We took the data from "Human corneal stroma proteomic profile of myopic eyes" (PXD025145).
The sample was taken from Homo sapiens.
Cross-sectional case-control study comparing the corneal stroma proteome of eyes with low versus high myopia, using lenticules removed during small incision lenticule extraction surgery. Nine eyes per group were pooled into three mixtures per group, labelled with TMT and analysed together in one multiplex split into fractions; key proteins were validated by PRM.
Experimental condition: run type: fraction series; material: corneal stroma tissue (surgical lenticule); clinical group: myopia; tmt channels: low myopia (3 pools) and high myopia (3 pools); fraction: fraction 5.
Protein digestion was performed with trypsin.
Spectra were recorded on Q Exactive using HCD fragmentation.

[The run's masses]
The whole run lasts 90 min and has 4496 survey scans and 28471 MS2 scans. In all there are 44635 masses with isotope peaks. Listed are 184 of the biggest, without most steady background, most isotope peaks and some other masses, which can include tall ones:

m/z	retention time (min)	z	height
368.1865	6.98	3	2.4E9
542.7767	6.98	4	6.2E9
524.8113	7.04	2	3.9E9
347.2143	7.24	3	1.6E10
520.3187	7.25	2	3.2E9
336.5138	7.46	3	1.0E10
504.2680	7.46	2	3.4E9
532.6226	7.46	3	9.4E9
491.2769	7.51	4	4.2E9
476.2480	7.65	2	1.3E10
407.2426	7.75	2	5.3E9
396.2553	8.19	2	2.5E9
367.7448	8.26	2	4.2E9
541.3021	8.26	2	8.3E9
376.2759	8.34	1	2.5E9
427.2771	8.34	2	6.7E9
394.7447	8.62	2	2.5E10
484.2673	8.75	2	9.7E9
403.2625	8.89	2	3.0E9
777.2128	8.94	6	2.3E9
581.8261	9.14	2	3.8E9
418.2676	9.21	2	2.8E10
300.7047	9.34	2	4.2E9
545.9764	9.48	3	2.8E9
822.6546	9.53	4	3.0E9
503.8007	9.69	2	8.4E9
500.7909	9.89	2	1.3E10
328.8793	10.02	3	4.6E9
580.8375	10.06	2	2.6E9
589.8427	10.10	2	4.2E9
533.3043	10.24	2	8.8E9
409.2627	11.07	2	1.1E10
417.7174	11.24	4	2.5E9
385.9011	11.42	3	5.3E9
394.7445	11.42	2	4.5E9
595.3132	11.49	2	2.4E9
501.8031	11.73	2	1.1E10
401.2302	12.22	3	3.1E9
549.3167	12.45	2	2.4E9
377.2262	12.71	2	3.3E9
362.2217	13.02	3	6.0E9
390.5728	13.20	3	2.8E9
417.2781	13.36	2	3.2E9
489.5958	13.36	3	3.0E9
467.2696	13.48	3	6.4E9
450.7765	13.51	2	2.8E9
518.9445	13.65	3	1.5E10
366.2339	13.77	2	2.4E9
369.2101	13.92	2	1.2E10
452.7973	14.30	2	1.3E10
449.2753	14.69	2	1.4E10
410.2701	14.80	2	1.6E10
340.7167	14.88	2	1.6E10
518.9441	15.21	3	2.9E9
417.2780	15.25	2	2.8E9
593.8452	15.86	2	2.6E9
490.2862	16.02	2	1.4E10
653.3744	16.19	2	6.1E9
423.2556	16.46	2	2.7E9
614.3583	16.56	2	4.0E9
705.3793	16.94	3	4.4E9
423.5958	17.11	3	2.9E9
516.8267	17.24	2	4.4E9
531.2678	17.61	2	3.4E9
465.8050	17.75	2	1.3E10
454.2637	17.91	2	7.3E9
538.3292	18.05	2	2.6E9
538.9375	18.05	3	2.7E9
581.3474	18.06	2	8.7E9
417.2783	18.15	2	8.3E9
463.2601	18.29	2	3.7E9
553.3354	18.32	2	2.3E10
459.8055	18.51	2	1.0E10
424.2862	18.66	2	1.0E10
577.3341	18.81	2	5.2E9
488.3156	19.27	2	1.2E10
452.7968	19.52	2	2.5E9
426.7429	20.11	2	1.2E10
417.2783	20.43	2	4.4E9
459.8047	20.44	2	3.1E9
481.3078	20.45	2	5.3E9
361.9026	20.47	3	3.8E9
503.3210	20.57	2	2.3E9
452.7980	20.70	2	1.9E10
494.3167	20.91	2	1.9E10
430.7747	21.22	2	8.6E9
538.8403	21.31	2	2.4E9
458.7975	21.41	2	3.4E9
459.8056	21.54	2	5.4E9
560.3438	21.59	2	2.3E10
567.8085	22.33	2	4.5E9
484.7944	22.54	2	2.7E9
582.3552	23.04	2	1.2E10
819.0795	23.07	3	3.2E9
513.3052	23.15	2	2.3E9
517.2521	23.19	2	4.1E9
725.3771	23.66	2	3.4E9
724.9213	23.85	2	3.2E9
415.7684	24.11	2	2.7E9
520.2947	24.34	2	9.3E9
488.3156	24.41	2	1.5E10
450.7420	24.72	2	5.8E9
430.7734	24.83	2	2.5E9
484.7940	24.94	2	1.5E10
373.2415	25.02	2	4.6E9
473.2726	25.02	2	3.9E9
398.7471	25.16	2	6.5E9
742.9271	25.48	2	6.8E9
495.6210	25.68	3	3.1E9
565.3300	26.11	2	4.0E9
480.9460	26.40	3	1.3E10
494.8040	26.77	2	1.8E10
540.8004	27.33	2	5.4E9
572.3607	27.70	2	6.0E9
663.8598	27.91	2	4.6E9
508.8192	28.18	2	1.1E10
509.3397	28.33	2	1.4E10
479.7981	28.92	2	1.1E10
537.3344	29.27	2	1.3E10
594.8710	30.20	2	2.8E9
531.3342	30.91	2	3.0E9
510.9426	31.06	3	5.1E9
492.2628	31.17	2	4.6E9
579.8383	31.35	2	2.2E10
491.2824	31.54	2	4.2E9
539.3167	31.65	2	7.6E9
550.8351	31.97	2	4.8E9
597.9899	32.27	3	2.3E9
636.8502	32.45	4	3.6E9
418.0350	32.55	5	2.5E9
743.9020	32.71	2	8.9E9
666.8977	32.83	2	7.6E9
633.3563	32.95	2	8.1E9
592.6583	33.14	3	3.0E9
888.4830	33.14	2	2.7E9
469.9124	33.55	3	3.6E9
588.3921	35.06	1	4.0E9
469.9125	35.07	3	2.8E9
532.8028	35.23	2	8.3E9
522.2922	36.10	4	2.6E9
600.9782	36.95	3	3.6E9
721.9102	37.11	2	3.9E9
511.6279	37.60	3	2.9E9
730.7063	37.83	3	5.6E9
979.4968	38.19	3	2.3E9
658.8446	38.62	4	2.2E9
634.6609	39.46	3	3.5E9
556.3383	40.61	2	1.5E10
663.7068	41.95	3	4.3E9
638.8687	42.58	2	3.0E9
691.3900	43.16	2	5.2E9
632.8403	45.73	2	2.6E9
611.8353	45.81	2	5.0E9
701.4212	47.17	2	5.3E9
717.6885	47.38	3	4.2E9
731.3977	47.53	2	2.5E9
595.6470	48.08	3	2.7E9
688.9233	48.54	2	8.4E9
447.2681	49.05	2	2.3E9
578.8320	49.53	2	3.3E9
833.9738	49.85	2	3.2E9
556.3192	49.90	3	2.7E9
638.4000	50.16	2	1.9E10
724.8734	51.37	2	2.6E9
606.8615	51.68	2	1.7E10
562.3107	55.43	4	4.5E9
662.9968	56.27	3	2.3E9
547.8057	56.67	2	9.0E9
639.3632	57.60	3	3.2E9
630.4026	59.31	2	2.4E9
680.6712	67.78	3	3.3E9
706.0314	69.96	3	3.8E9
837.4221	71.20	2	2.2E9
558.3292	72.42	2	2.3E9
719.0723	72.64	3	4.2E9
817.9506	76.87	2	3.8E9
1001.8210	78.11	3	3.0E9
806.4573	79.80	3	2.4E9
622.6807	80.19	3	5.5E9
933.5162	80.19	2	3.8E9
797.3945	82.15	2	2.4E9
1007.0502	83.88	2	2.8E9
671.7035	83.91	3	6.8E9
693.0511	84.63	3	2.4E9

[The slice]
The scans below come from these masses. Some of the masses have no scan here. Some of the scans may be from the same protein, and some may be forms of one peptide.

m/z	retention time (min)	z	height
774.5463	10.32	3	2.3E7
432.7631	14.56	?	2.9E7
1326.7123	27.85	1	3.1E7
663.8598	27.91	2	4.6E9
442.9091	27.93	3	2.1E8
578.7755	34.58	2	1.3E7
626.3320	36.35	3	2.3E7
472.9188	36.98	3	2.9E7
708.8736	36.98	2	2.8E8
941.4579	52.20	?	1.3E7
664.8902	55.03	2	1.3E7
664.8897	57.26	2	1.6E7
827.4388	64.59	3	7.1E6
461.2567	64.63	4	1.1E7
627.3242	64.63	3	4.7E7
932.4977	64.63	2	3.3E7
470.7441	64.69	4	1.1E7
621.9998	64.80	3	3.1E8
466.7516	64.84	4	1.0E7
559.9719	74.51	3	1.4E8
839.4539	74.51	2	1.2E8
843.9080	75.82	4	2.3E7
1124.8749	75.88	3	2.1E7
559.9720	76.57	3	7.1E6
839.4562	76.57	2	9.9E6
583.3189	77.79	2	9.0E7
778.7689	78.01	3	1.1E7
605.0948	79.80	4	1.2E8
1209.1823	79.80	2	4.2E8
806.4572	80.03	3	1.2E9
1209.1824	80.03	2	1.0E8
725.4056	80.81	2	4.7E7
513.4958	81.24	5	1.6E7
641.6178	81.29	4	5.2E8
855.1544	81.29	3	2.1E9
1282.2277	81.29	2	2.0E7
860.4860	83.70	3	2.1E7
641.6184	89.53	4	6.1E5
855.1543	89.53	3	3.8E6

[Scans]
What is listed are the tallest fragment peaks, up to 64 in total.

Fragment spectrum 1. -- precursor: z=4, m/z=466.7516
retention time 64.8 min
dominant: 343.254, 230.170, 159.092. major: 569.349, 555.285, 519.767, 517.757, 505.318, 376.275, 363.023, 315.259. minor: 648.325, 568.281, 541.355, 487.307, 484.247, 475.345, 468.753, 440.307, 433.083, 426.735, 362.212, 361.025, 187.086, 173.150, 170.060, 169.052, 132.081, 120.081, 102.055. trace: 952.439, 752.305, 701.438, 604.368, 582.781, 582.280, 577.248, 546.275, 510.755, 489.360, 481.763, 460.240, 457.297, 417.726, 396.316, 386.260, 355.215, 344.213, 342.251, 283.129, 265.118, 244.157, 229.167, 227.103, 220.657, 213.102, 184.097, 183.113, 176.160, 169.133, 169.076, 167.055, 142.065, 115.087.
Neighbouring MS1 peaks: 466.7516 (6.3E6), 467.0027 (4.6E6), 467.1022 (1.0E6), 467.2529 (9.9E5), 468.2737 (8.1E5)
Assigned peaks: 376.28 y(1) +K(+229.16), 505.32 y(2) +E, 701.44 y(4) +PV, 484.25 y(6)++ +D(+21.98)E, 519.77 y(7)++ +A, 555.29 y(8)++ +A, 648.33 y(9)++ +W, 343.25 b(1) +(+229.16)-L, 440.31 b(2) +P, 569.35 b(3) +E, 487.31 y(2)-H2O, 244.16 y(2)-H2O++, 546.28 y(8)-H2O++, 315.26 a(1), 541.36 a(3), 227.10 int. PE, 102.06 E immonium, 159.09 W immonium, 230.17 tag ion
Potential peptides:
1) (+229.16)-LPEWAADEPVEK(+229.16) plus a sodium ion in place of a proton (+21.982 Da), site not determined (probable, 90%)
Protein: Aldehyde dehydrogenase, dimeric NADP-preferring (ALDH3A1, P30838)

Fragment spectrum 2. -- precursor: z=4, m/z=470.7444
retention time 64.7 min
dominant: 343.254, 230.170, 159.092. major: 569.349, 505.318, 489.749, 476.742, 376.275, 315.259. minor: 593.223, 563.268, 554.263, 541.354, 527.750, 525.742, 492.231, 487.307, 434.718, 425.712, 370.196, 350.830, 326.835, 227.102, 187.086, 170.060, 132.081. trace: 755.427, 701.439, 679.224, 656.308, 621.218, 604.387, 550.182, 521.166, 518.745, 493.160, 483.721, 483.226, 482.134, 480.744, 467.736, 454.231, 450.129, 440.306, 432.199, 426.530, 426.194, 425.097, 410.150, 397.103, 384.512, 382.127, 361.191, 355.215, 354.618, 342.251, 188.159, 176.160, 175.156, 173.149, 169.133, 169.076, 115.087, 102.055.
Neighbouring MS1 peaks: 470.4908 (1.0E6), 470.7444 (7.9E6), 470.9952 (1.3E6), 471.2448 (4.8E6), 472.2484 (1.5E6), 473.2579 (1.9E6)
Compared with scan 1, the neutral mass is about 15.97 Da heavier. Recurring here: scan 1's b(1), b(2), b(3), y(1), y(2) and y(4). Shifted by that mass, divided by the ion's charge: scan 1's y(6)++ to 492.23, y(7)++ to 527.75, y(8)++ to 563.27, y(9)++ to 656.31.
Assigned peaks: 376.28 y(1) +K(+229.16), 505.32 y(2) +E, 604.39 y(3) +V, 701.44 y(4) +P, 434.72 y(5)++ +E(+37.95), 492.23 y(6)++ +D, 527.75 y(7)++ +A, 563.27 y(8)++ +A, 656.31 y(9)++ +W, 343.25 b(1) +(+229.16)-L, 440.31 b(2) +P, 569.35 b(3) +E, 755.43 b(4) +W, 487.31 y(2)-H2O, 425.71 y(5)-H2O++, 483.23 y(6)-H2O++, 483.72 y(6)-NH3++, 518.75 y(7)-H2O++, 554.26 y(8)-H2O++, 315.26 a(1), 541.35 a(3), 227.10 int. PE, 425.10 int. AADE(+37.95), 493.16 int. E(+37.95)PVE, 102.06 E immonium, 159.09 W immonium, 230.17 tag ion
Potential peptides:
1) (+229.16)-LPEWAADEPVEK(+229.16), carrying a calcium ion in place of two protons (+37.947 Da) at an undetermined site (probable, 90%)
Protein: Aldehyde dehydrogenase, dimeric NADP-preferring (ALDH3A1, P30838)

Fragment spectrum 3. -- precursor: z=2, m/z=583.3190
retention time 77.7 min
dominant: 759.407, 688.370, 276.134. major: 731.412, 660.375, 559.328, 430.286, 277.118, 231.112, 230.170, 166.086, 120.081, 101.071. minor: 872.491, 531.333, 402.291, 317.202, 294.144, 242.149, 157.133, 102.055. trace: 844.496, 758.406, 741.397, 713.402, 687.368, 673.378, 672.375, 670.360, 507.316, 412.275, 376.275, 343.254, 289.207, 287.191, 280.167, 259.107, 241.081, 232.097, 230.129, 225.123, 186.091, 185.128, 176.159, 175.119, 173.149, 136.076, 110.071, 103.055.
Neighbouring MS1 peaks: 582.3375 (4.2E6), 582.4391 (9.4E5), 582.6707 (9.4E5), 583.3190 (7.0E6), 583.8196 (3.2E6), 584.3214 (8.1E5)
Assigned peaks: 166.09 y(1) +F, 294.14 y(2) +Q, 317.20 b(1) +(+229.16)-S, 430.29 b(2) +L, 559.33 b(3) +E, 688.37 b(4) +E, 759.41 b(5) +A, 872.49 b(6) +I, 276.13 y(2)-H2O, 277.12 y(2)-NH3, 412.28 b(2)-H2O, 670.36 b(4)-H2O, 741.40 b(5)-H2O, 289.21 a(1), 402.29 a(2), 531.33 a(3), 660.38 a(4), 731.41 a(5), 844.50 a(6), 157.13 int. AI-CO, 185.13 int. AI, 242.15 int. IQ, 101.07 Q immonium, 102.06 E immonium, 120.08 F immonium, 230.17 tag ion
Potential peptides:
1) (+229.16)-SLEEAIQF (secure, 99%)
Protein: Aldehyde dehydrogenase, dimeric NADP-preferring (ALDH3A1, P30838)

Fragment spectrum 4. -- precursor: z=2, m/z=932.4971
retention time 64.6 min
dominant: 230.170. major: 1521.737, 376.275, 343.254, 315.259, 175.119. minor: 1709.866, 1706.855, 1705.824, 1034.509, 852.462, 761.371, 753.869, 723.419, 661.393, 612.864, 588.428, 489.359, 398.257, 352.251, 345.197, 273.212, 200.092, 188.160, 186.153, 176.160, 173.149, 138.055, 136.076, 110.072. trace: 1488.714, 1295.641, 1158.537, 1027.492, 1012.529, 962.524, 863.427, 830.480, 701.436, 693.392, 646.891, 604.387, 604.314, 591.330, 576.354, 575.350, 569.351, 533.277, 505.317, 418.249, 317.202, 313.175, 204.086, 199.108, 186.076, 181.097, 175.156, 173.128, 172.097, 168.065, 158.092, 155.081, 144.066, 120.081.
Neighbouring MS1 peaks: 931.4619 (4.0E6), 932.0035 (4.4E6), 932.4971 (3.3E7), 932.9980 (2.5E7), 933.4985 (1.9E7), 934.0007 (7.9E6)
The same neutral mass as scan 1, at another charge and at about the same time. Recurring here: that scan's b(1), b(3), y(1), y(2) and y(4).
Assigned peaks: 376.28 y(1) +K(+229.16), 505.32 y(2) +E, 604.39 y(3) +V, 701.44 y(4) +P, 830.48 y(5) +E, 1295.64 y(9), 1521.74 y(11) +PE, 761.37 y(11)++, 343.25 b(1) +(+229.16)-L, 569.35 b(3) +PE, 1034.51 b(7), 1488.71 b(11), 315.26 a(1), 230.17 tag ion
Potential peptides:
1) (+229.16)-LPEWAADEPVEK(+229.16) with a sodium ion in place of a proton (+21.982 Da); the site is not settled (probable, 90%)
Protein: Aldehyde dehydrogenase, dimeric NADP-preferring (ALDH3A1, P30838)

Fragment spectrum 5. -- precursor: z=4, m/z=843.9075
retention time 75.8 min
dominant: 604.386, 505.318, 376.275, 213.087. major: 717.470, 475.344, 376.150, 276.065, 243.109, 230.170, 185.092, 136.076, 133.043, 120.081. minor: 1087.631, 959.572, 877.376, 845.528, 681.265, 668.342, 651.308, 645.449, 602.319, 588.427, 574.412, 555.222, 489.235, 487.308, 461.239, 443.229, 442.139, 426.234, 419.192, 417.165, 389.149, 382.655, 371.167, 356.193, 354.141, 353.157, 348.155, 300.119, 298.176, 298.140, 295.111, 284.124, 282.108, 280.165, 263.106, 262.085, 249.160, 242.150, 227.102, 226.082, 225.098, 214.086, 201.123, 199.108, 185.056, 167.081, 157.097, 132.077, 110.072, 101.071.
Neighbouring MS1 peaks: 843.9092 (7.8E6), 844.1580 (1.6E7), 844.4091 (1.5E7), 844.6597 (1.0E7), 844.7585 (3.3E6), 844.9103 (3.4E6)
Assigned peaks: 376.28 y(1) +K(+229.16), 505.32 y(2) +E, 604.39 y(3) +V, 717.47 y(4) +I, 845.53 y(5) +Q, 959.57 y(6) +N, 1087.63 y(7) +Q, 295.11 b(2) +FM(+15.99), 681.27 b(6), 487.31 y(2)-H2O, 280.17 int. PSI-H2O, 282.11 int. DPS-H2O, 284.12 int. APD, 298.18 int. PSI, 300.12 int. DPS, 356.19 int. IQN, 371.17 int. QNQ, 376.15 int. PDY, 389.15 int. LC(+57.02)D, 426.23 int. PSIQ, 489.24 int. PDYI, 602.32 int. PDYIL, 101.07 Q immonium, 120.08 F immonium, 133.04 C(cam) immonium, 136.08 Y immonium, 230.17 tag ion
Potential peptides:
1) FM(+15.99)NSGQTC(+57.02)VAPDYILC(+57.02)DPSIQNQIVEK(+229.16) (probable, 90%)
Protein: Aldehyde dehydrogenase, dimeric NADP-preferring (ALDH3A1, P30838)

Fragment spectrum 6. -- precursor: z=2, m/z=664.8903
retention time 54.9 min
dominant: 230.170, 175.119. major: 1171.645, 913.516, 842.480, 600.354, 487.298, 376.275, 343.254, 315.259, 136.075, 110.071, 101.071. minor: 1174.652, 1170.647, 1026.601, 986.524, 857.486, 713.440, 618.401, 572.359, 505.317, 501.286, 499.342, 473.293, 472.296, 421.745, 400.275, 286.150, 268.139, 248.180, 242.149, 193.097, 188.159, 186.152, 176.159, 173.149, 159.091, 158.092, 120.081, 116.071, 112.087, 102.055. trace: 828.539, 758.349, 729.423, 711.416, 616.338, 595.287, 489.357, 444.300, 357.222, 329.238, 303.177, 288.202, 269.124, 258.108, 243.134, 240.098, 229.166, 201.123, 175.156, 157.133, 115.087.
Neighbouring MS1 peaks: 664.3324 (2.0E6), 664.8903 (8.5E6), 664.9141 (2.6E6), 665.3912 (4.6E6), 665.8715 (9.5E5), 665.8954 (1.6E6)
Assigned peaks: 175.12 y(1) +R, 303.18 y(2) +Q, 487.30 y(4) +AL, 616.34 y(5) +E, 729.42 y(6) +L, 857.49 y(7) +Q, 986.52 y(8) +Q(+0.98), 343.25 b(1) +(+229.16)-I, 472.30 b(2) +Q(+0.98), 600.35 b(3) +Q, 713.44 b(4) +L, 842.48 b(5) +E, 913.52 b(6) +A, 1026.60 b(7) +L, 158.09 y(1)-NH3, 286.15 y(2)-NH3, 711.42 y(6)-H2O, 315.26 a(1), 444.30 a(2), 572.36 a(3), 101.07 Q immonium, 102.06 E immonium, 112.09 R-NH3 immonium, 230.17 tag ion
Potential peptides:
1) (+229.16)-IQ(+0.98)QLEALQR (secure, 99%)
Protein: Aldehyde dehydrogenase, dimeric NADP-preferring (ALDH3A1, P30838)

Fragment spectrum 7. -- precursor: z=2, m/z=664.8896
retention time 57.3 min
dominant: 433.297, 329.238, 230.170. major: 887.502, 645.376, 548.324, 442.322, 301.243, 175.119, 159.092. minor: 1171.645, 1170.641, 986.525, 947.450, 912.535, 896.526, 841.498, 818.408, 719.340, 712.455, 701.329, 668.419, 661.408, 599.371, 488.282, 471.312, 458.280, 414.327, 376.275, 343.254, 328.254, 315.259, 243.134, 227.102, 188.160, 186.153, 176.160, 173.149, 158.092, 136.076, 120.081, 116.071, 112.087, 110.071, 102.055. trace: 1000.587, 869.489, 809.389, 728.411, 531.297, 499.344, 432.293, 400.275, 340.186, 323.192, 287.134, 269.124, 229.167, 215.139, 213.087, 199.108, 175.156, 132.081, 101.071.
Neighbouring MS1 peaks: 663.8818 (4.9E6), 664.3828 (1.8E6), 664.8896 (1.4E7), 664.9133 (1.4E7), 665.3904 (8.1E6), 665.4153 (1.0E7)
Same precursor as scan 6, but 2 min later. A modification may sit on another residue here, which would move the fragments between the two sites. The peaks in common include that scan's b(1), y(1) and y(8).
Assigned peaks: 175.12 y(1) +R, 488.28 y(4) +ALQ(+0.98), 986.53 y(8), 343.25 b(1) +(+229.16)-I, 471.31 b(2) +Q, 599.37 b(3) +Q, 712.46 b(4) +L, 841.50 b(5) +E, 912.54 b(6) +A, 158.09 y(1)-NH3, 287.13 y(2)-NH3, 315.26 a(1), 101.07 Q immonium, 102.06 E immonium, 112.09 R-NH3 immonium, 230.17 tag ion
Potential peptides:
1) (+229.16)-IQQLEALQ(+0.98)R (secure, 99%)
Protein: Aldehyde dehydrogenase, dimeric NADP-preferring (ALDH3A1, P30838)

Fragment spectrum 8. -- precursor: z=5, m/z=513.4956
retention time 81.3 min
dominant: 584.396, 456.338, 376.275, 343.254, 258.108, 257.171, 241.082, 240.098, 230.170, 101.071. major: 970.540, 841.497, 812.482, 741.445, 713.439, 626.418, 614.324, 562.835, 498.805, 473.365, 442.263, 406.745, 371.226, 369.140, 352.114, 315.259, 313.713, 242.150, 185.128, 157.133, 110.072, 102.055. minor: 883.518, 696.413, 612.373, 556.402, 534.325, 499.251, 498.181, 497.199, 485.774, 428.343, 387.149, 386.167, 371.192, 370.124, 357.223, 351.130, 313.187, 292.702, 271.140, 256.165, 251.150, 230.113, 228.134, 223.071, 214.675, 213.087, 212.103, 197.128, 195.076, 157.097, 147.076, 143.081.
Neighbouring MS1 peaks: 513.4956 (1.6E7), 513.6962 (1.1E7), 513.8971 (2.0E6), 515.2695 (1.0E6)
Assigned peaks: 376.28 y(1) +K(+229.16), 257.17 y(2)++ +H, 626.42 y(3) +L, 313.71 y(3)++, 741.45 y(4) +D, 371.23 y(4)++, 812.48 y(5) +A, 406.75 y(5)++, 883.52 y(6) +A, 442.26 y(6)++, 498.81 y(7)++ +L, 534.33 y(8)++ +A, 562.84 y(9)++ +G, 612.37 y(10)++ +V, 343.25 b(1) +(+229.16)-L, 456.34 b(2) +I, 584.40 b(3) +Q, 713.44 b(4) +E, 841.50 b(5) +Q, 970.54 b(6) +E, 696.41 b(4)-NH3, 315.26 a(1), 428.34 a(2), 556.40 a(3), 143.08 int. AA, 157.10 int. VG, 157.13 int. AL-CO, 185.13 int. AL, 228.13 int. VGA, 230.11 int. QE-CO, 240.10 int. QE-H2O, 242.15 int. IQ, 251.15 int. LH, 256.17 int. ALA, 258.11 int. QE, 313.19 int. GALA, 369.14 int. EQE-H2O, 371.19 int. IQE, 386.17 int. QEQ, 387.15 int. EQE, 499.25 int. IQEQ, 101.07 Q immonium, 102.06 E immonium, 110.07 H immonium, 230.17 tag ion
Potential peptides:
1) (+229.16)-LIQEQEQELVGALAADLHK(+229.16) (secure, 99%)
Protein: Aldehyde dehydrogenase, dimeric NADP-preferring (ALDH3A1, P30838)

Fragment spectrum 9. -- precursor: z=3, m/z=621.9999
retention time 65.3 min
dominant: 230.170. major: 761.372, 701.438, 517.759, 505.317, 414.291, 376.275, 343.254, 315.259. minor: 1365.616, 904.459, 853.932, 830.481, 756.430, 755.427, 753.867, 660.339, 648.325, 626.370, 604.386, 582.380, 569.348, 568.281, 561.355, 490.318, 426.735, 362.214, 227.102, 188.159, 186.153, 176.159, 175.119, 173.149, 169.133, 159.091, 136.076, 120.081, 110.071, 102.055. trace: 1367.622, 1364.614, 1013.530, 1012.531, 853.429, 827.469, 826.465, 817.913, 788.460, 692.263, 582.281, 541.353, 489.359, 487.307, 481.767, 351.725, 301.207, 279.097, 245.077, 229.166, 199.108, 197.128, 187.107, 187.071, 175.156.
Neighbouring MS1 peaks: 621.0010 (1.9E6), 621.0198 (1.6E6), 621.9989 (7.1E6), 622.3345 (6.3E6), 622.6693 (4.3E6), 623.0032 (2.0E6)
The same neutral mass as scan 1, in a different charge state and at about the same time. The peaks in common include scan 1's b(1), b(3), y(1), y(2), y(4) and y(9)++.
Assigned peaks: 376.28 y(1) +K(+229.16), 505.32 y(2) +E, 604.39 y(3) +V, 701.44 y(4) +P, 830.48 y(5) +E, 648.33 y(9)++, 761.37 y(11)++ +PE, 343.25 b(1) +(+229.16)-L, 569.35 b(3) +PE, 755.43 b(4) +W, 826.47 b(5) +A, 487.31 y(2)-H2O, 315.26 a(1), 541.35 a(3), 692.26 int. PEWAAD(+21.98), 102.06 E immonium, 159.09 W immonium, 230.17 tag ion, 827.47 b(5) iso1
Potential peptides:
1) (+229.16)-LPEWAADEPVEK(+229.16) plus a sodium ion in place of a proton (+21.982 Da), site not determined (probable, 90%)
Protein: Aldehyde dehydrogenase, dimeric NADP-preferring (ALDH3A1, P30838)

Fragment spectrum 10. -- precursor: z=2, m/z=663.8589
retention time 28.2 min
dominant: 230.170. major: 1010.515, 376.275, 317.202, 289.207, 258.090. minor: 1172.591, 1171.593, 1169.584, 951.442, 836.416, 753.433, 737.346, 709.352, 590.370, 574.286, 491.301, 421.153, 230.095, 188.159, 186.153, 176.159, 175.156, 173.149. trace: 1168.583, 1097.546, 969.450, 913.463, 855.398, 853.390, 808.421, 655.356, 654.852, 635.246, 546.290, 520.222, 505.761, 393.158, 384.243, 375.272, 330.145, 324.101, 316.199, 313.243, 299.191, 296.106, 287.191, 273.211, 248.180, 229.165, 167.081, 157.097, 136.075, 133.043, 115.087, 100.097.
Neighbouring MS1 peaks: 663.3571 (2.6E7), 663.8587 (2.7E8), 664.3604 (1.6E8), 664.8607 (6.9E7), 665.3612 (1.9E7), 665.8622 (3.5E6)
Assigned peaks: 376.28 y(1) +K(+229.16), 491.30 y(2) +D, 590.37 y(3) +V, 753.43 y(4) +Y, 913.46 y(5) +C(+57.02), 1010.52 y(6) +P, 505.76 y(6)++, 317.20 b(1) +(+229.16)-S, 574.29 b(3) +PC(+57.02), 737.35 b(4) +Y, 836.42 b(5) +V, 951.44 b(6) +D, 289.21 a(1), 546.29 a(3), 709.35 a(4), 808.42 a(5), 654.85 precursor-H2O++, 230.10 int. PC(+57.02)-CO, 258.09 int. PC(+57.02), 296.11 int. C(+57.02)Y-CO, 324.10 int. C(+57.02)Y, 421.15 int. PC(+57.02)Y, 520.22 int. PC(+57.02)YV, 635.25 int. PC(+57.02)YVD, 133.04 C(cam) immonium, 136.08 Y immonium, 230.17 tag ion, 655.36 precursor-H2O++ iso1
Potential peptides:
1) (+229.16)-SPC(+57.02)YVDK(+229.16) (secure, 99%)
Protein: Aldehyde dehydrogenase, dimeric NADP-preferring (ALDH3A1, P30838)

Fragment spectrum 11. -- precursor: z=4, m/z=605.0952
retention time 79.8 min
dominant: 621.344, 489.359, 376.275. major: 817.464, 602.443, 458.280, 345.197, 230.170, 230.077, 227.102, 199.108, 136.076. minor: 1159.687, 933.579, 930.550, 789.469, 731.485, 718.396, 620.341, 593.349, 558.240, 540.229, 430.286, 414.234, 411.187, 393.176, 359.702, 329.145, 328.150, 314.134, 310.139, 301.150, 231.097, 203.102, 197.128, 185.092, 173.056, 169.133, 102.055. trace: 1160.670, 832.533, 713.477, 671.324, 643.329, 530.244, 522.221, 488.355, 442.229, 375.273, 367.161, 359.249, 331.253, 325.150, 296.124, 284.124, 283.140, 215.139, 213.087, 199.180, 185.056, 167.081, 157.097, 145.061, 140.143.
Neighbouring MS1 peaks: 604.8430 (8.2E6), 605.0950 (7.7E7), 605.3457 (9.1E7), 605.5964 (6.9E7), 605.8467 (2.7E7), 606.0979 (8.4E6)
Assigned peaks: 376.28 y(1) +K(+229.16), 489.36 y(2) +L, 602.44 y(3) +L, 731.49 y(4) +E, 832.53 y(5) +T, 933.58 y(6) +T, 345.20 b(1) +(+229.16)-D, 458.28 b(2) +L, 621.34 b(3) +Y, 718.40 b(4) +P, 817.46 b(5) +V, 930.55 b(6) +I, 359.25 y(1)-NH3, 713.48 y(4)-H2O, 430.29 a(2), 593.35 a(3), 789.47 a(5), 145.06 int. N(+0.98)G-CO, 157.10 int. GV, 169.13 int. PV-CO, 173.06 int. N(+0.98)G, 185.09 int. TT-H2O, 197.13 int. PV, 199.11 int. PE-CO, 203.10 int. TT, 213.09 int. ET-H2O, 227.10 int. PE, 230.08 int. N(+0.98)GG, 231.10 int. ET, 310.14 int. PET-H2O, 328.15 int. PET, 329.15 int. N(+0.98)GGV, 558.24 int. PETTE, 671.32 int. PETTEL, 102.06 E immonium, 136.08 Y immonium, 230.17 tag ion
Potential peptides:
1) (+229.16)-DLYPVIN(+0.98)GGVPETTELLK(+229.16) (probable, 90%)
Protein: Aldehyde dehydrogenase, dimeric NADP-preferring (ALDH3A1, P30838)

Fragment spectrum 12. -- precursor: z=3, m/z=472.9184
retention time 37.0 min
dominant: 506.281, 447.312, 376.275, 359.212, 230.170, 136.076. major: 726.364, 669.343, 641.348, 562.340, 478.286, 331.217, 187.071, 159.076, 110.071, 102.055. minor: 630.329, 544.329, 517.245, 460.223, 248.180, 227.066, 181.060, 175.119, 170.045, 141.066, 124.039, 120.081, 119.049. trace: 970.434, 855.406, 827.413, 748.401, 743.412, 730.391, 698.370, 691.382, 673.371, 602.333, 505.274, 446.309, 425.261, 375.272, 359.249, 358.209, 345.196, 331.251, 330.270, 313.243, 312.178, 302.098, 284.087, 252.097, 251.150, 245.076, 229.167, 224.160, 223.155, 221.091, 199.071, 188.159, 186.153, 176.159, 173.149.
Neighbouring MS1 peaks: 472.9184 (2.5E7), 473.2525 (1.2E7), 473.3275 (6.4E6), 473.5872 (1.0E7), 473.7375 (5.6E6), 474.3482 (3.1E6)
Assigned peaks: 376.28 y(1) +K(+229.16), 447.31 y(2) +A, 224.16 y(2)++, 562.34 y(3) +D, 691.38 y(4) +E, 748.40 y(5) +G, 359.21 b(1) +(+229.16)-E, 506.28 b(2) +F, 669.34 b(3) +Y, 726.36 b(4) +G, 855.41 b(5) +E, 970.43 b(6) +D, 359.25 y(1)-NH3, 544.33 y(3)-H2O, 673.37 y(4)-H2O, 730.39 y(5)-H2O, 331.22 a(1), 478.29 a(2), 641.35 a(3), 698.37 a(4), 827.41 a(5), 159.08 int. GE-CO, 187.07 int. GE, 221.09 int. YG, 227.07 int. ED-H2O, 245.08 int. ED, 284.09 int. GED-H2O, 302.10 int. GED, 102.06 E immonium, 120.08 F immonium, 136.08 Y immonium, 230.17 tag ion
Potential peptides:
1) (+229.16)-EFYGEDAK(+229.16) (secure, 99%)
Protein: Aldehyde dehydrogenase, dimeric NADP-preferring (ALDH3A1, P30838)

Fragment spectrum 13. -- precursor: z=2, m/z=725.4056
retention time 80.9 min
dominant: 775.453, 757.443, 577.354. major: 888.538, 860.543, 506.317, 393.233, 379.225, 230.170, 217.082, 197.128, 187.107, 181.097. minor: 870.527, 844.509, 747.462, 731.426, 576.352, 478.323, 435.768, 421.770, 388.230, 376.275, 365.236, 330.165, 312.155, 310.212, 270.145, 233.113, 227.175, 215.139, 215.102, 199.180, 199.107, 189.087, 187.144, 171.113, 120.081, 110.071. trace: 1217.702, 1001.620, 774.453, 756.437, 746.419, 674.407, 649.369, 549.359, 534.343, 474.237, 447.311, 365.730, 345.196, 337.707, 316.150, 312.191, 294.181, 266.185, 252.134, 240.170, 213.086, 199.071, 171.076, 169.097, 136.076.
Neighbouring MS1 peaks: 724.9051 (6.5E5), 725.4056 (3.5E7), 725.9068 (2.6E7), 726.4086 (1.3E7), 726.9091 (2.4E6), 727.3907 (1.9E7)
Assigned peaks: 233.11 y(2) +VD, 393.23 b(1) +(+229.16)-Y, 506.32 b(2) +I, 577.35 b(3) +A, 674.41 b(4) +P, 775.45 b(5) +T, 888.54 b(6) +I, 1001.62 b(7) +L, 1217.70 b(9) +TD, 215.10 y(2)-H2O, 757.44 b(5)-H2O, 870.53 b(6)-H2O, 365.24 a(1), 478.32 a(2), 549.36 a(3), 747.46 a(5), 860.54 a(6), 169.10 int. AP, 171.11 int. PT-CO, 181.10 int. PT-H2O, 187.14 int. TI-CO, 189.09 int. TD-CO, 197.13 int. TI-H2O, 199.07 int. TD-H2O, 199.11 int. PT, 199.18 int. IL-CO, 215.14 int. TI, 217.08 int. TD, 227.18 int. IL, 252.13 int. APT-H2O, 270.15 int. APT, 294.18 int. PTI-H2O, 312.16 int. LTD-H2O, 312.19 int. PTI, 316.15 int. TDV, 330.17 int. LTD, 136.08 Y immonium, 230.17 tag ion
Potential peptides:
1) (+229.16)-YIAPTILTDVD (secure, 99%)
Protein: Aldehyde dehydrogenase, dimeric NADP-preferring (ALDH3A1, P30838)

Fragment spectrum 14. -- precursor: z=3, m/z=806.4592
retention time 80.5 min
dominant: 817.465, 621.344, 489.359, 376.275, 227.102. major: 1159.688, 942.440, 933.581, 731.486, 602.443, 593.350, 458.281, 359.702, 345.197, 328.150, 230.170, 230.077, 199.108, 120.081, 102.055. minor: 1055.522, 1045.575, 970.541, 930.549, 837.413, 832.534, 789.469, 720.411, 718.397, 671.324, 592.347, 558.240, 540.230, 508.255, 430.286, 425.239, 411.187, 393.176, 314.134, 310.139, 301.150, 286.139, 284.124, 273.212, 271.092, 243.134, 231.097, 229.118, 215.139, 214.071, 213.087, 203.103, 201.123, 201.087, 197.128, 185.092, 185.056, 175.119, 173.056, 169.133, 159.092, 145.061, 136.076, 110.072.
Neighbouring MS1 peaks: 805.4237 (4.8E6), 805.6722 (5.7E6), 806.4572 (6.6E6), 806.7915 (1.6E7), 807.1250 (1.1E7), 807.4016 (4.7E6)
Same neutral mass as scan 11, at another charge. Shared peaks include scan 11's b(5), b(6), y(1), y(2), y(3), y(4), y(5) and y(6).
Assigned peaks: 376.28 y(1) +K(+229.16), 489.36 y(2) +L, 602.44 y(3) +L, 731.49 y(4) +E, 832.53 y(5) +T, 933.58 y(6) +T, 345.20 b(1) +(+229.16)-D, 458.28 b(2) +L, 621.34 b(3) +Y, 718.40 b(4) +P, 817.47 b(5) +V, 930.55 b(6) +I, 1045.58 b(7) +N(+0.98), 430.29 a(2), 593.35 a(3), 789.47 a(5), 145.06 int. N(+0.98)G-CO, 169.13 int. PV-CO, 173.06 int. N(+0.98)G, 185.09 int. TT-H2O, 197.13 int. PV, 199.11 int. PE-CO, 201.12 int. IN(+0.98)-CO, 203.10 int. TT, 213.09 int. ET-H2O, 215.14 int. EL-CO, 227.10 int. PE, 229.12 int. IN(+0.98), 230.08 int. N(+0.98)GG, 231.10 int. ET, 243.13 int. EL, 286.14 int. IN(+0.98)G, 310.14 int. PET-H2O, 328.15 int. PET, 425.24 int. PVIN(+0.98), 558.24 int. PETTE, 671.32 int. PETTEL, 102.06 E immonium, 136.08 Y immonium, 230.17 tag ion
Potential peptides:
1) (+229.16)-DLYPVIN(+0.98)GGVPETTELLK(+229.16) (secure, 98%)
Protein: Aldehyde dehydrogenase, dimeric NADP-preferring (ALDH3A1, P30838)

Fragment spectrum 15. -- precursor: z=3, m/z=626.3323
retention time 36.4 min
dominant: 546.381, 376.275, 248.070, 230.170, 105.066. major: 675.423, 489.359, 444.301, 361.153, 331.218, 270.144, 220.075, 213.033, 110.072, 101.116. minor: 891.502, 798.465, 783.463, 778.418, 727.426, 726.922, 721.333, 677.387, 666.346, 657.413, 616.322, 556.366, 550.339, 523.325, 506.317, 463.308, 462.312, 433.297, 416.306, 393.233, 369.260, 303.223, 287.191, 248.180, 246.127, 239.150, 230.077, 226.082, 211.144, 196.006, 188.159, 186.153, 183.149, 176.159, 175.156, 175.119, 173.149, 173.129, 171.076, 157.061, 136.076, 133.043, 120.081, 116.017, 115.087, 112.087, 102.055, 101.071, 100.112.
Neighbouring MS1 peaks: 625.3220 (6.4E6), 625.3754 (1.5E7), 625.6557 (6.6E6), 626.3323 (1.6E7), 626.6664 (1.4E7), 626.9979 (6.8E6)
Assigned peaks: 376.28 y(1) +K(+229.16), 489.36 y(2) +L, 546.38 y(3) +G, 675.42 y(4) +E, 248.07 b(2) +SC(+57.02), 361.15 b(3) +L, 616.32 b(5) +VR, 657.41 y(4)-H2O, 220.08 a(2), 369.26 int. LVR, 102.06 E immonium, 112.09 R-NH3 immonium, 133.04 C(cam) immonium, 230.17 tag ion
Potential peptides:
1) SC(+57.02)LVRPLM(+15.99)NDEGLK(+229.16) (favoured, 75%)
2) SC(+57.02)LVRP(+15.99)LMNDEGLK(+229.16) (outside chance, 20%)
Too few site-determining ions to place the modification firmly.
Protein: Aldehyde dehydrogenase, dimeric NADP-preferring (ALDH3A1, P30838)

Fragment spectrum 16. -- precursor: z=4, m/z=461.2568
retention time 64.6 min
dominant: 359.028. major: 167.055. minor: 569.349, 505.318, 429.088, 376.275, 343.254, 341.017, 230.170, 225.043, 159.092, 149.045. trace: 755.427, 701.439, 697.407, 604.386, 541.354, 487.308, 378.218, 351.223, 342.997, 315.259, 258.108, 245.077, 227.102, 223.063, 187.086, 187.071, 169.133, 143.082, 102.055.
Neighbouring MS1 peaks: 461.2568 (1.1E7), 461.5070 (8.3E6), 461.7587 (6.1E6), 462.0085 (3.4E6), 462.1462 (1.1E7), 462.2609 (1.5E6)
Relative to scan 1, the neutral mass is about 21.98 Da lighter. Recurring here: that scan's b(1), b(3), y(1), y(2) and y(4).
Assigned peaks: 376.28 y(1) +K(+229.16), 505.32 y(2) +E, 604.39 y(3) +V, 701.44 y(4) +P, 351.22 y(4)++, 343.25 b(1) +(+229.16)-L, 569.35 b(3) +PE, 755.43 b(4) +W, 487.31 y(2)-H2O, 315.26 a(1), 541.35 a(3), 258.11 int. AAD, 102.06 E immonium, 159.09 W immonium, 230.17 tag ion
Potential peptides:
1) (+229.16)-LPEWAADEPVEK(+229.16) (secure, 99%)
Protein: Aldehyde dehydrogenase, dimeric NADP-preferring (ALDH3A1, P30838)

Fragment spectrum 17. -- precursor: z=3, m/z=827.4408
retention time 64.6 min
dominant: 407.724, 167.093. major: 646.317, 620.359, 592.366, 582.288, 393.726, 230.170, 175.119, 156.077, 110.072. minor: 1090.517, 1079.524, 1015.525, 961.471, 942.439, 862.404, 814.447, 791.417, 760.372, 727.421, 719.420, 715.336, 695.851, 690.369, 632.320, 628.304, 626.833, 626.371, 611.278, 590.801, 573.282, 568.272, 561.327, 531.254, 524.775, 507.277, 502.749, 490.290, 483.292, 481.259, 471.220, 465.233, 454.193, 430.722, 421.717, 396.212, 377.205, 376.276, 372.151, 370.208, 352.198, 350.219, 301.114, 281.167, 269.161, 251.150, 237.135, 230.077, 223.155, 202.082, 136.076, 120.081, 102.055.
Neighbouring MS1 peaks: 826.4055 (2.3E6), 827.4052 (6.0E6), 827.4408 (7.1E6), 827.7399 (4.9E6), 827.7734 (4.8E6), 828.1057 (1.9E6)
Assigned peaks: 156.08 y(1) +H, 269.16 y(2) +L, 370.21 y(3) +T, 483.29 y(4) +I, 719.42 y(6) +VH, 377.21 b(1) +(+229.16)-M(+15.99), 490.29 b(2) +I, 561.33 b(3) +A, 690.37 b(4) +E, 791.42 b(5) +T, 1079.52 b(9), 251.15 y(2)-H2O, 352.20 y(3)-H2O, 626.37 b(4)-CH4SO, 727.42 b(5)-CH4SO, 814.45 b(6)-CH4SO, 1015.53 b(9)-CH4SO, 202.08 int. SGG, 301.11 int. AND, 350.22 int. IVH, 372.15 int. AAND, 102.06 E immonium, 110.07 H immonium, 230.17 tag ion
Potential peptides:
1) (+229.16)-M(+15.99)IAETSSGGVAANDVIVHITLH (secure, 99%)
Protein: Aldehyde dehydrogenase, dimeric NADP-preferring (ALDH3A1, P30838)

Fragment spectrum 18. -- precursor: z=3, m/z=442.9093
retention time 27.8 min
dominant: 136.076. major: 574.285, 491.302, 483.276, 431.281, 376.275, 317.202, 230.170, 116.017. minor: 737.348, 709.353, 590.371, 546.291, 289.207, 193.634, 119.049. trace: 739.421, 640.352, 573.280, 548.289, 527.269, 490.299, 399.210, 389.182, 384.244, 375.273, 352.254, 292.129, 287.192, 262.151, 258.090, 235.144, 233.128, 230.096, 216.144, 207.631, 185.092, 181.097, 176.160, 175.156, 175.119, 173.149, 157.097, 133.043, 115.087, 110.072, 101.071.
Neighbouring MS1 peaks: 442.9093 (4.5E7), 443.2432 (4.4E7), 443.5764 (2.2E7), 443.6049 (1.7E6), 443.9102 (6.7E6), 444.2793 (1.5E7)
The same neutral mass as scan 10, at another charge and at about the same time. Shared peaks include that scan's b(1), b(3), b(4), y(1), y(2) and y(3).
Assigned peaks: 376.28 y(1) +K(+229.16), 491.30 y(2) +D, 590.37 y(3) +V, 317.20 b(1) +(+229.16)-S, 574.29 b(3) +PC(+57.02), 737.35 b(4) +Y, 289.21 a(1), 546.29 a(3), 709.35 a(4), 230.10 int. PC(+57.02)-CO, 258.09 int. PC(+57.02), 133.04 C(cam) immonium, 136.08 Y immonium, 230.17 tag ion
Potential peptides:
1) (+229.16)-SPC(+57.02)YVDK(+229.16) (secure, 98%)
Protein: Aldehyde dehydrogenase, dimeric NADP-preferring (ALDH3A1, P30838)

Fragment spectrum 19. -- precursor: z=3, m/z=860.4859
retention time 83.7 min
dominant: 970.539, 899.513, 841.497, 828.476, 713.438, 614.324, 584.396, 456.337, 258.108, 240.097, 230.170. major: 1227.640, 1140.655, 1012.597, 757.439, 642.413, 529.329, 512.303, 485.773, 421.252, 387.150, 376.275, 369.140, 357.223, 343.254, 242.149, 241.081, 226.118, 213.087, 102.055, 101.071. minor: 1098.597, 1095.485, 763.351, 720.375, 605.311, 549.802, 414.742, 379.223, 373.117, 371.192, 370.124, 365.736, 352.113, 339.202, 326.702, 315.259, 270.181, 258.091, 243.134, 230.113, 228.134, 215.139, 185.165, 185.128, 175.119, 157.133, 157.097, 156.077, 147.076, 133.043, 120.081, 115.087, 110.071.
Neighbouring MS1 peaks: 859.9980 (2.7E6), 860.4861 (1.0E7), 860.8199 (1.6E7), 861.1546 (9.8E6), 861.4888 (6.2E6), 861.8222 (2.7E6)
Against scan 8, the neutral mass is about 15.99 Da heavier. The peaks in common include that scan's b(1), b(2), b(3), b(4), b(5), b(6) and y(1). Shifted by that mass, divided by the ion's charge: scan 8's y(3) to 642.41, y(4) to 757.44, y(4)++ to 379.22, y(5) to 828.48, y(5)++ to 414.74.
Assigned peaks: 376.28 y(1) +K(+229.16), 529.33 y(2) +H(+15.99), 642.41 y(3) +L, 757.44 y(4) +D, 379.22 y(4)++, 828.48 y(5) +A, 414.74 y(5)++, 899.51 y(6) +A, 1012.60 y(7) +L, 1140.66 y(9) +GA, 343.25 b(1) +(+229.16)-L, 456.34 b(2) +I, 584.40 b(3) +Q, 713.44 b(4) +E, 841.50 b(5) +Q, 970.54 b(6) +E, 1098.60 b(7) +Q, 1227.64 b(8) +E, 512.30 y(2)-NH3, 315.26 a(1), 157.10 int. VG, 157.13 int. AL-CO, 185.13 int. AL, 215.14 int. EL-CO, 228.13 int. VGA, 230.11 int. QE-CO, 240.10 int. QE-H2O, 242.15 int. IQ, 243.13 int. EL, 258.11 int. QE, 270.18 int. LVG, 369.14 int. EQE-H2O, 371.19 int. IQE, 387.15 int. EQE, 101.07 Q immonium, 102.06 E immonium, 110.07 H immonium, 230.17 tag ion
Potential peptides:
1) (+229.16)-LIQEQEQELVGALAADLH(+15.99)K(+229.16) (probable, 90%)
Protein: Aldehyde dehydrogenase, dimeric NADP-preferring (ALDH3A1, P30838)

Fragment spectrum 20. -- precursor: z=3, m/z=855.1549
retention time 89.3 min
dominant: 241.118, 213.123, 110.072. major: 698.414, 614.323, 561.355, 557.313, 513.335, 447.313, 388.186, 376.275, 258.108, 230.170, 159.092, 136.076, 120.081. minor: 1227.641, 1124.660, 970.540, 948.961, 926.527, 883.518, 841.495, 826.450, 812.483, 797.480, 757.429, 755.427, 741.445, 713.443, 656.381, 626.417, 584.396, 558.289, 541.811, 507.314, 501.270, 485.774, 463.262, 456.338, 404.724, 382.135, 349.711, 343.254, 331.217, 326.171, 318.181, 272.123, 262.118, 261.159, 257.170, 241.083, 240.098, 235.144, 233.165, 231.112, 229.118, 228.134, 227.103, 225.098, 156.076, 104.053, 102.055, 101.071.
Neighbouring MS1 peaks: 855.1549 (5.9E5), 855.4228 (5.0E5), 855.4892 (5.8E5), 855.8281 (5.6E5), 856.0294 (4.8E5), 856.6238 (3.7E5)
The same neutral mass as scan 8, at another charge, but 8 min later. Shared peaks include scan 8's b(5), b(6), y(1), y(2)++, y(3), y(4), y(5) and y(6).
Assigned peaks: 376.28 y(1) +K(+229.16), 513.34 y(2) +H, 257.17 y(2)++, 626.42 y(3) +L, 741.45 y(4) +D, 812.48 y(5) +A, 883.52 y(6) +A, 1124.66 y(9) +GAL, 343.25 b(1) +(+229.16)-L, 456.34 b(2) +I, 584.40 b(3) +Q, 713.44 b(4) +E, 841.50 b(5) +Q, 970.54 b(6) +E, 1227.64 b(8) +QE, 228.13 int. VGA, 258.11 int. AAD, 101.07 Q immonium, 102.06 E immonium, 110.07 H immonium, 230.17 tag ion
Potential peptides:
1) (+229.16)-LIQEQEQELVGALAADLHK(+229.16) (secure, 99%)
Protein: Aldehyde dehydrogenase, dimeric NADP-preferring (ALDH3A1, P30838)

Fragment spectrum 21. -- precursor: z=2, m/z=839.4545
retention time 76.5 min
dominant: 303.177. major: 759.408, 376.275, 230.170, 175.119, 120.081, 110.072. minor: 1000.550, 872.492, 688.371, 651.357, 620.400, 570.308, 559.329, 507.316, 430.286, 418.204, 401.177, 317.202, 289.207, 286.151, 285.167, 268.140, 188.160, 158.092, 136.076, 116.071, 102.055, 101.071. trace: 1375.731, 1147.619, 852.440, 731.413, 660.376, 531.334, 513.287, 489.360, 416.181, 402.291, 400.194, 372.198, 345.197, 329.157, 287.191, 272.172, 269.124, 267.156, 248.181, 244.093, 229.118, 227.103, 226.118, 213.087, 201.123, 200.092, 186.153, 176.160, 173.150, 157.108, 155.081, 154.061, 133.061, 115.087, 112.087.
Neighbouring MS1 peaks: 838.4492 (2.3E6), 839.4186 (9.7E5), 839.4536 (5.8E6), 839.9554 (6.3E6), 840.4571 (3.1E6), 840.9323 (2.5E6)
Relative to scan 3, this peptide measures about 512.27 Da heavier. Shared peaks include scan 3's b(1), b(2), b(3), b(4), b(5) and b(6).
Assigned peaks: 175.12 y(1) +R, 303.18 y(2) +Q, 418.20 y(3) +N(+0.98), 317.20 b(1) +(+229.16)-S, 430.29 b(2) +L, 559.33 b(3) +E, 688.37 b(4) +E, 759.41 b(5) +A, 872.49 b(6) +I, 1000.55 b(7) +Q, 1147.62 b(8) +F, 1375.73 b(10) +IN(+0.98), 157.11 y(1)-H2O, 158.09 y(1)-NH3, 285.17 y(2)-H2O, 286.15 y(2)-NH3, 400.19 y(3)-H2O, 401.18 y(3)-NH3, 289.21 a(1), 402.29 a(2), 531.33 a(3), 660.38 a(4), 731.41 a(5), 201.12 int. IN(+0.98)-CO, 229.12 int. IN(+0.98), 244.09 int. N(+0.98)Q, 101.07 Q immonium, 102.06 E immonium, 112.09 R-NH3 immonium, 120.08 F immonium, 230.17 tag ion
Potential peptides:
1) (+229.16)-SLEEAIQFIN(+0.98)QR (secure, 99%)
Protein: Aldehyde dehydrogenase, dimeric NADP-preferring (ALDH3A1, P30838)

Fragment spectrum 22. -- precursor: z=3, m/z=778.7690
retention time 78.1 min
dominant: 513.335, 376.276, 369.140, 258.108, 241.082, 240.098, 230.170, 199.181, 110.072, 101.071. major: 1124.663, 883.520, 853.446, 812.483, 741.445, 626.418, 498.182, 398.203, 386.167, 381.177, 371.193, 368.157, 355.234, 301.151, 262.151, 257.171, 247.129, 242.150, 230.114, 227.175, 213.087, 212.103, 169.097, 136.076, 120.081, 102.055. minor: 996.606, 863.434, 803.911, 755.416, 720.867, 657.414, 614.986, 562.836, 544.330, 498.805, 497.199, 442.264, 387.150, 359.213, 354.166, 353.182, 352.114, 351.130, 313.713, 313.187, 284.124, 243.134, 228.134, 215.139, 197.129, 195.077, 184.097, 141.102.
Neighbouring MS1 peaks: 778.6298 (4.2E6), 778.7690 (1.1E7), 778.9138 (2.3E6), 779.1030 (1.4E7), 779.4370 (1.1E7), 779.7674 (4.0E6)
Against scan 8, this peptide measures about 229.16 Da lighter. The peaks in common include scan 8's y(3), y(3)++, y(4), y(5), y(6), y(6)++, y(7)++ and y(9)++. Shifted by that mass: scan 8's b(2) to 227.18, b(3) to 355.23.
Assigned peaks: 376.28 y(1) +K(+229.16), 513.34 y(2) +H, 257.17 y(2)++, 626.42 y(3) +L, 313.71 y(3)++, 741.45 y(4) +D, 812.48 y(5) +A, 883.52 y(6) +A, 442.26 y(6)++, 996.61 y(7) +L, 498.81 y(7)++, 1124.66 y(9) +GA, 562.84 y(9)++, 227.18 b(2) +LI, 355.23 b(3) +Q, 199.18 a(2), 228.13 int. VGA, 242.15 int. GAL, 258.11 int. AAD, 313.19 int. GALA, 353.18 int. IQE-H2O, 368.16 int. QEQ-H2O, 369.14 int. EQE-H2O, 371.19 int. IQE, 386.17 int. QEQ, 387.15 int. EQE, 101.07 Q immonium, 102.06 E immonium, 110.07 H immonium, 230.17 tag ion
Potential peptides:
1) LIQEQEQELVGALAADLHK(+229.16) (secure, 99%)
Protein: Aldehyde dehydrogenase, dimeric NADP-preferring (ALDH3A1, P30838)

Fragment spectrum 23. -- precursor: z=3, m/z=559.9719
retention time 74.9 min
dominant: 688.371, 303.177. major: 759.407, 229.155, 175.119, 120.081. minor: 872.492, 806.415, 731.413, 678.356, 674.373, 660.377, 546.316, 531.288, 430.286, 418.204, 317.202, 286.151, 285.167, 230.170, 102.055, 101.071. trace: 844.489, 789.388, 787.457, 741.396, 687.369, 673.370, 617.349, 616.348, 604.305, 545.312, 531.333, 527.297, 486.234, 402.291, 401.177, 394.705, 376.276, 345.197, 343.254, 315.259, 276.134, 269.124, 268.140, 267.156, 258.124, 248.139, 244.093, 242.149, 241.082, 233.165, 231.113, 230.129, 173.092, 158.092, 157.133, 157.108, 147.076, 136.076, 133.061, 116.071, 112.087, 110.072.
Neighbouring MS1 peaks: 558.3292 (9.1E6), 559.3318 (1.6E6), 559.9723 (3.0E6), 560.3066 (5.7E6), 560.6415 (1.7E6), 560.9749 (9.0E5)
The same neutral mass as scan 21, at another charge, but 2 min earlier. Shared peaks include scan 21's b(1), b(2), b(4), b(5), b(6), y(1), y(2) and y(3).
Assigned peaks: 175.12 y(1) +R, 303.18 y(2) +Q, 418.20 y(3) +N(+0.98), 531.29 y(4) +I, 678.36 y(5) +F, 806.42 y(6) +Q, 317.20 b(1) +(+229.16)-S, 430.29 b(2) +L, 688.37 b(4) +EE, 759.41 b(5) +A, 872.49 b(6) +I, 157.11 y(1)-H2O, 158.09 y(1)-NH3, 285.17 y(2)-H2O, 286.15 y(2)-NH3, 401.18 y(3)-NH3, 789.39 y(6)-NH3, 741.40 b(5)-H2O, 402.29 a(2), 531.33 a(3), 660.38 a(4), 731.41 a(5), 242.15 int. IQ, 244.09 int. N(+0.98)Q, 248.14 int. QF-CO, 276.13 int. QF, 101.07 Q immonium, 102.06 E immonium, 112.09 R-NH3 immonium, 120.08 F immonium, 230.17 tag ion
Potential peptides:
1) (+229.16)-SLEEAIQFIN(+0.98)QR (secure, 99%)
Protein: Aldehyde dehydrogenase, dimeric NADP-preferring (ALDH3A1, P30838)

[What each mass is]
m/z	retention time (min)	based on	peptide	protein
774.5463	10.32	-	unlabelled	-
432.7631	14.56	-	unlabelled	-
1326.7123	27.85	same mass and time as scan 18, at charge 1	(+229.16)-SPC(+57.02)YVDK(+229.16)	ALDH3A1
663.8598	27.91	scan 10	(+229.16)-SPC(+57.02)YVDK(+229.16)	ALDH3A1
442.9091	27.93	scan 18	(+229.16)-SPC(+57.02)YVDK(+229.16)	ALDH3A1
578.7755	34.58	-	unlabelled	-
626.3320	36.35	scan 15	SC(+57.02)LVRPLM(+15.99)NDEGLK(+229.16) (site uncertain)	ALDH3A1
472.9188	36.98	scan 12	(+229.16)-EFYGEDAK(+229.16)	ALDH3A1
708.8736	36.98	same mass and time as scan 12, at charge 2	(+229.16)-EFYGEDAK(+229.16)	ALDH3A1
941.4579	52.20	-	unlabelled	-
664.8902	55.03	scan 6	(+229.16)-IQ(+0.98)QLEALQR	ALDH3A1
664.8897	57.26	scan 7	(+229.16)-IQQLEALQ(+0.98)R	ALDH3A1
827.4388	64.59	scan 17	(+229.16)-M(+15.99)IAETSSGGVAANDVIVHITLH	ALDH3A1
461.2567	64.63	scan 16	(+229.16)-LPEWAADEPVEK(+229.16)	ALDH3A1
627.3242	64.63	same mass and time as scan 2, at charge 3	(+229.16)-LPEWAADEPVEK(+229.16) and a calcium ion in place of two protons (+37.947 Da), position not fixed by the fragments	ALDH3A1
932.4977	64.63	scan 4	(+229.16)-LPEWAADEPVEK(+229.16) and a sodium ion in place of a proton (+21.982 Da), position not fixed by the fragments	ALDH3A1
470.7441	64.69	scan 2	(+229.16)-LPEWAADEPVEK(+229.16) with a calcium ion in place of two protons (+37.947 Da); the site is not settled	ALDH3A1
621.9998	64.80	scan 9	(+229.16)-LPEWAADEPVEK(+229.16) with a sodium ion in place of a proton (+21.982 Da); the site is not settled	ALDH3A1
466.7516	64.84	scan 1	(+229.16)-LPEWAADEPVEK(+229.16), carrying a sodium ion in place of a proton (+21.982 Da) at an undetermined site	ALDH3A1
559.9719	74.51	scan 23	(+229.16)-SLEEAIQFIN(+0.98)QR	ALDH3A1
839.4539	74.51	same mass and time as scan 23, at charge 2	(+229.16)-SLEEAIQFIN(+0.98)QR	ALDH3A1
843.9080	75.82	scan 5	FM(+15.99)NSGQTC(+57.02)VAPDYILC(+57.02)DPSIQNQIVEK(+229.16)	ALDH3A1
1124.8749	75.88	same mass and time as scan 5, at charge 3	FM(+15.99)NSGQTC(+57.02)VAPDYILC(+57.02)DPSIQNQIVEK(+229.16)	ALDH3A1
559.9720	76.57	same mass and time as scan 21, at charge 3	(+229.16)-SLEEAIQFIN(+0.98)QR	ALDH3A1
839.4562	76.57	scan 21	(+229.16)-SLEEAIQFIN(+0.98)QR	ALDH3A1
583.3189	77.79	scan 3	(+229.16)-SLEEAIQF	ALDH3A1
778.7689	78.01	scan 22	LIQEQEQELVGALAADLHK(+229.16)	ALDH3A1
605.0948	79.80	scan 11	(+229.16)-DLYPVIN(+0.98)GGVPETTELLK(+229.16)	ALDH3A1
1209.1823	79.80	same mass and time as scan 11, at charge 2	(+229.16)-DLYPVIN(+0.98)GGVPETTELLK(+229.16)	ALDH3A1
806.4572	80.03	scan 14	(+229.16)-DLYPVIN(+0.98)GGVPETTELLK(+229.16)	ALDH3A1
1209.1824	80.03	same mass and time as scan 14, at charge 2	(+229.16)-DLYPVIN(+0.98)GGVPETTELLK(+229.16)	ALDH3A1
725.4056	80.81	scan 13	(+229.16)-YIAPTILTDVD	ALDH3A1
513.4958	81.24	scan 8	(+229.16)-LIQEQEQELVGALAADLHK(+229.16)	ALDH3A1
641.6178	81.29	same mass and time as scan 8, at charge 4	(+229.16)-LIQEQEQELVGALAADLHK(+229.16)	ALDH3A1
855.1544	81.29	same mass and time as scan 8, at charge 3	(+229.16)-LIQEQEQELVGALAADLHK(+229.16)	ALDH3A1
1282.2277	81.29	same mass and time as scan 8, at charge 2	(+229.16)-LIQEQEQELVGALAADLHK(+229.16)	ALDH3A1
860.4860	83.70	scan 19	(+229.16)-LIQEQEQELVGALAADLH(+15.99)K(+229.16)	ALDH3A1
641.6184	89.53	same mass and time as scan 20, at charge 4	(+229.16)-LIQEQEQELVGALAADLHK(+229.16)	ALDH3A1
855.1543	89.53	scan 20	(+229.16)-LIQEQEQELVGALAADLHK(+229.16)	ALDH3A1

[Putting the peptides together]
- Scans 1, 2, 3, 4, 5, 6, 7, 8, 9, 10, 11, 12, 13, 14, 15, 16, 17, 18, 19, 20, 21, 22 and 23: 12 peptides of Aldehyde dehydrogenase, dimeric NADP-preferring (ALDH3A1, P30838). These scans cover residues 27-54, 78-89, 161-178, 215-221, 237-263, 270-277, 315-325, 347-358, 377-398 and 427-440 of its 453 residues.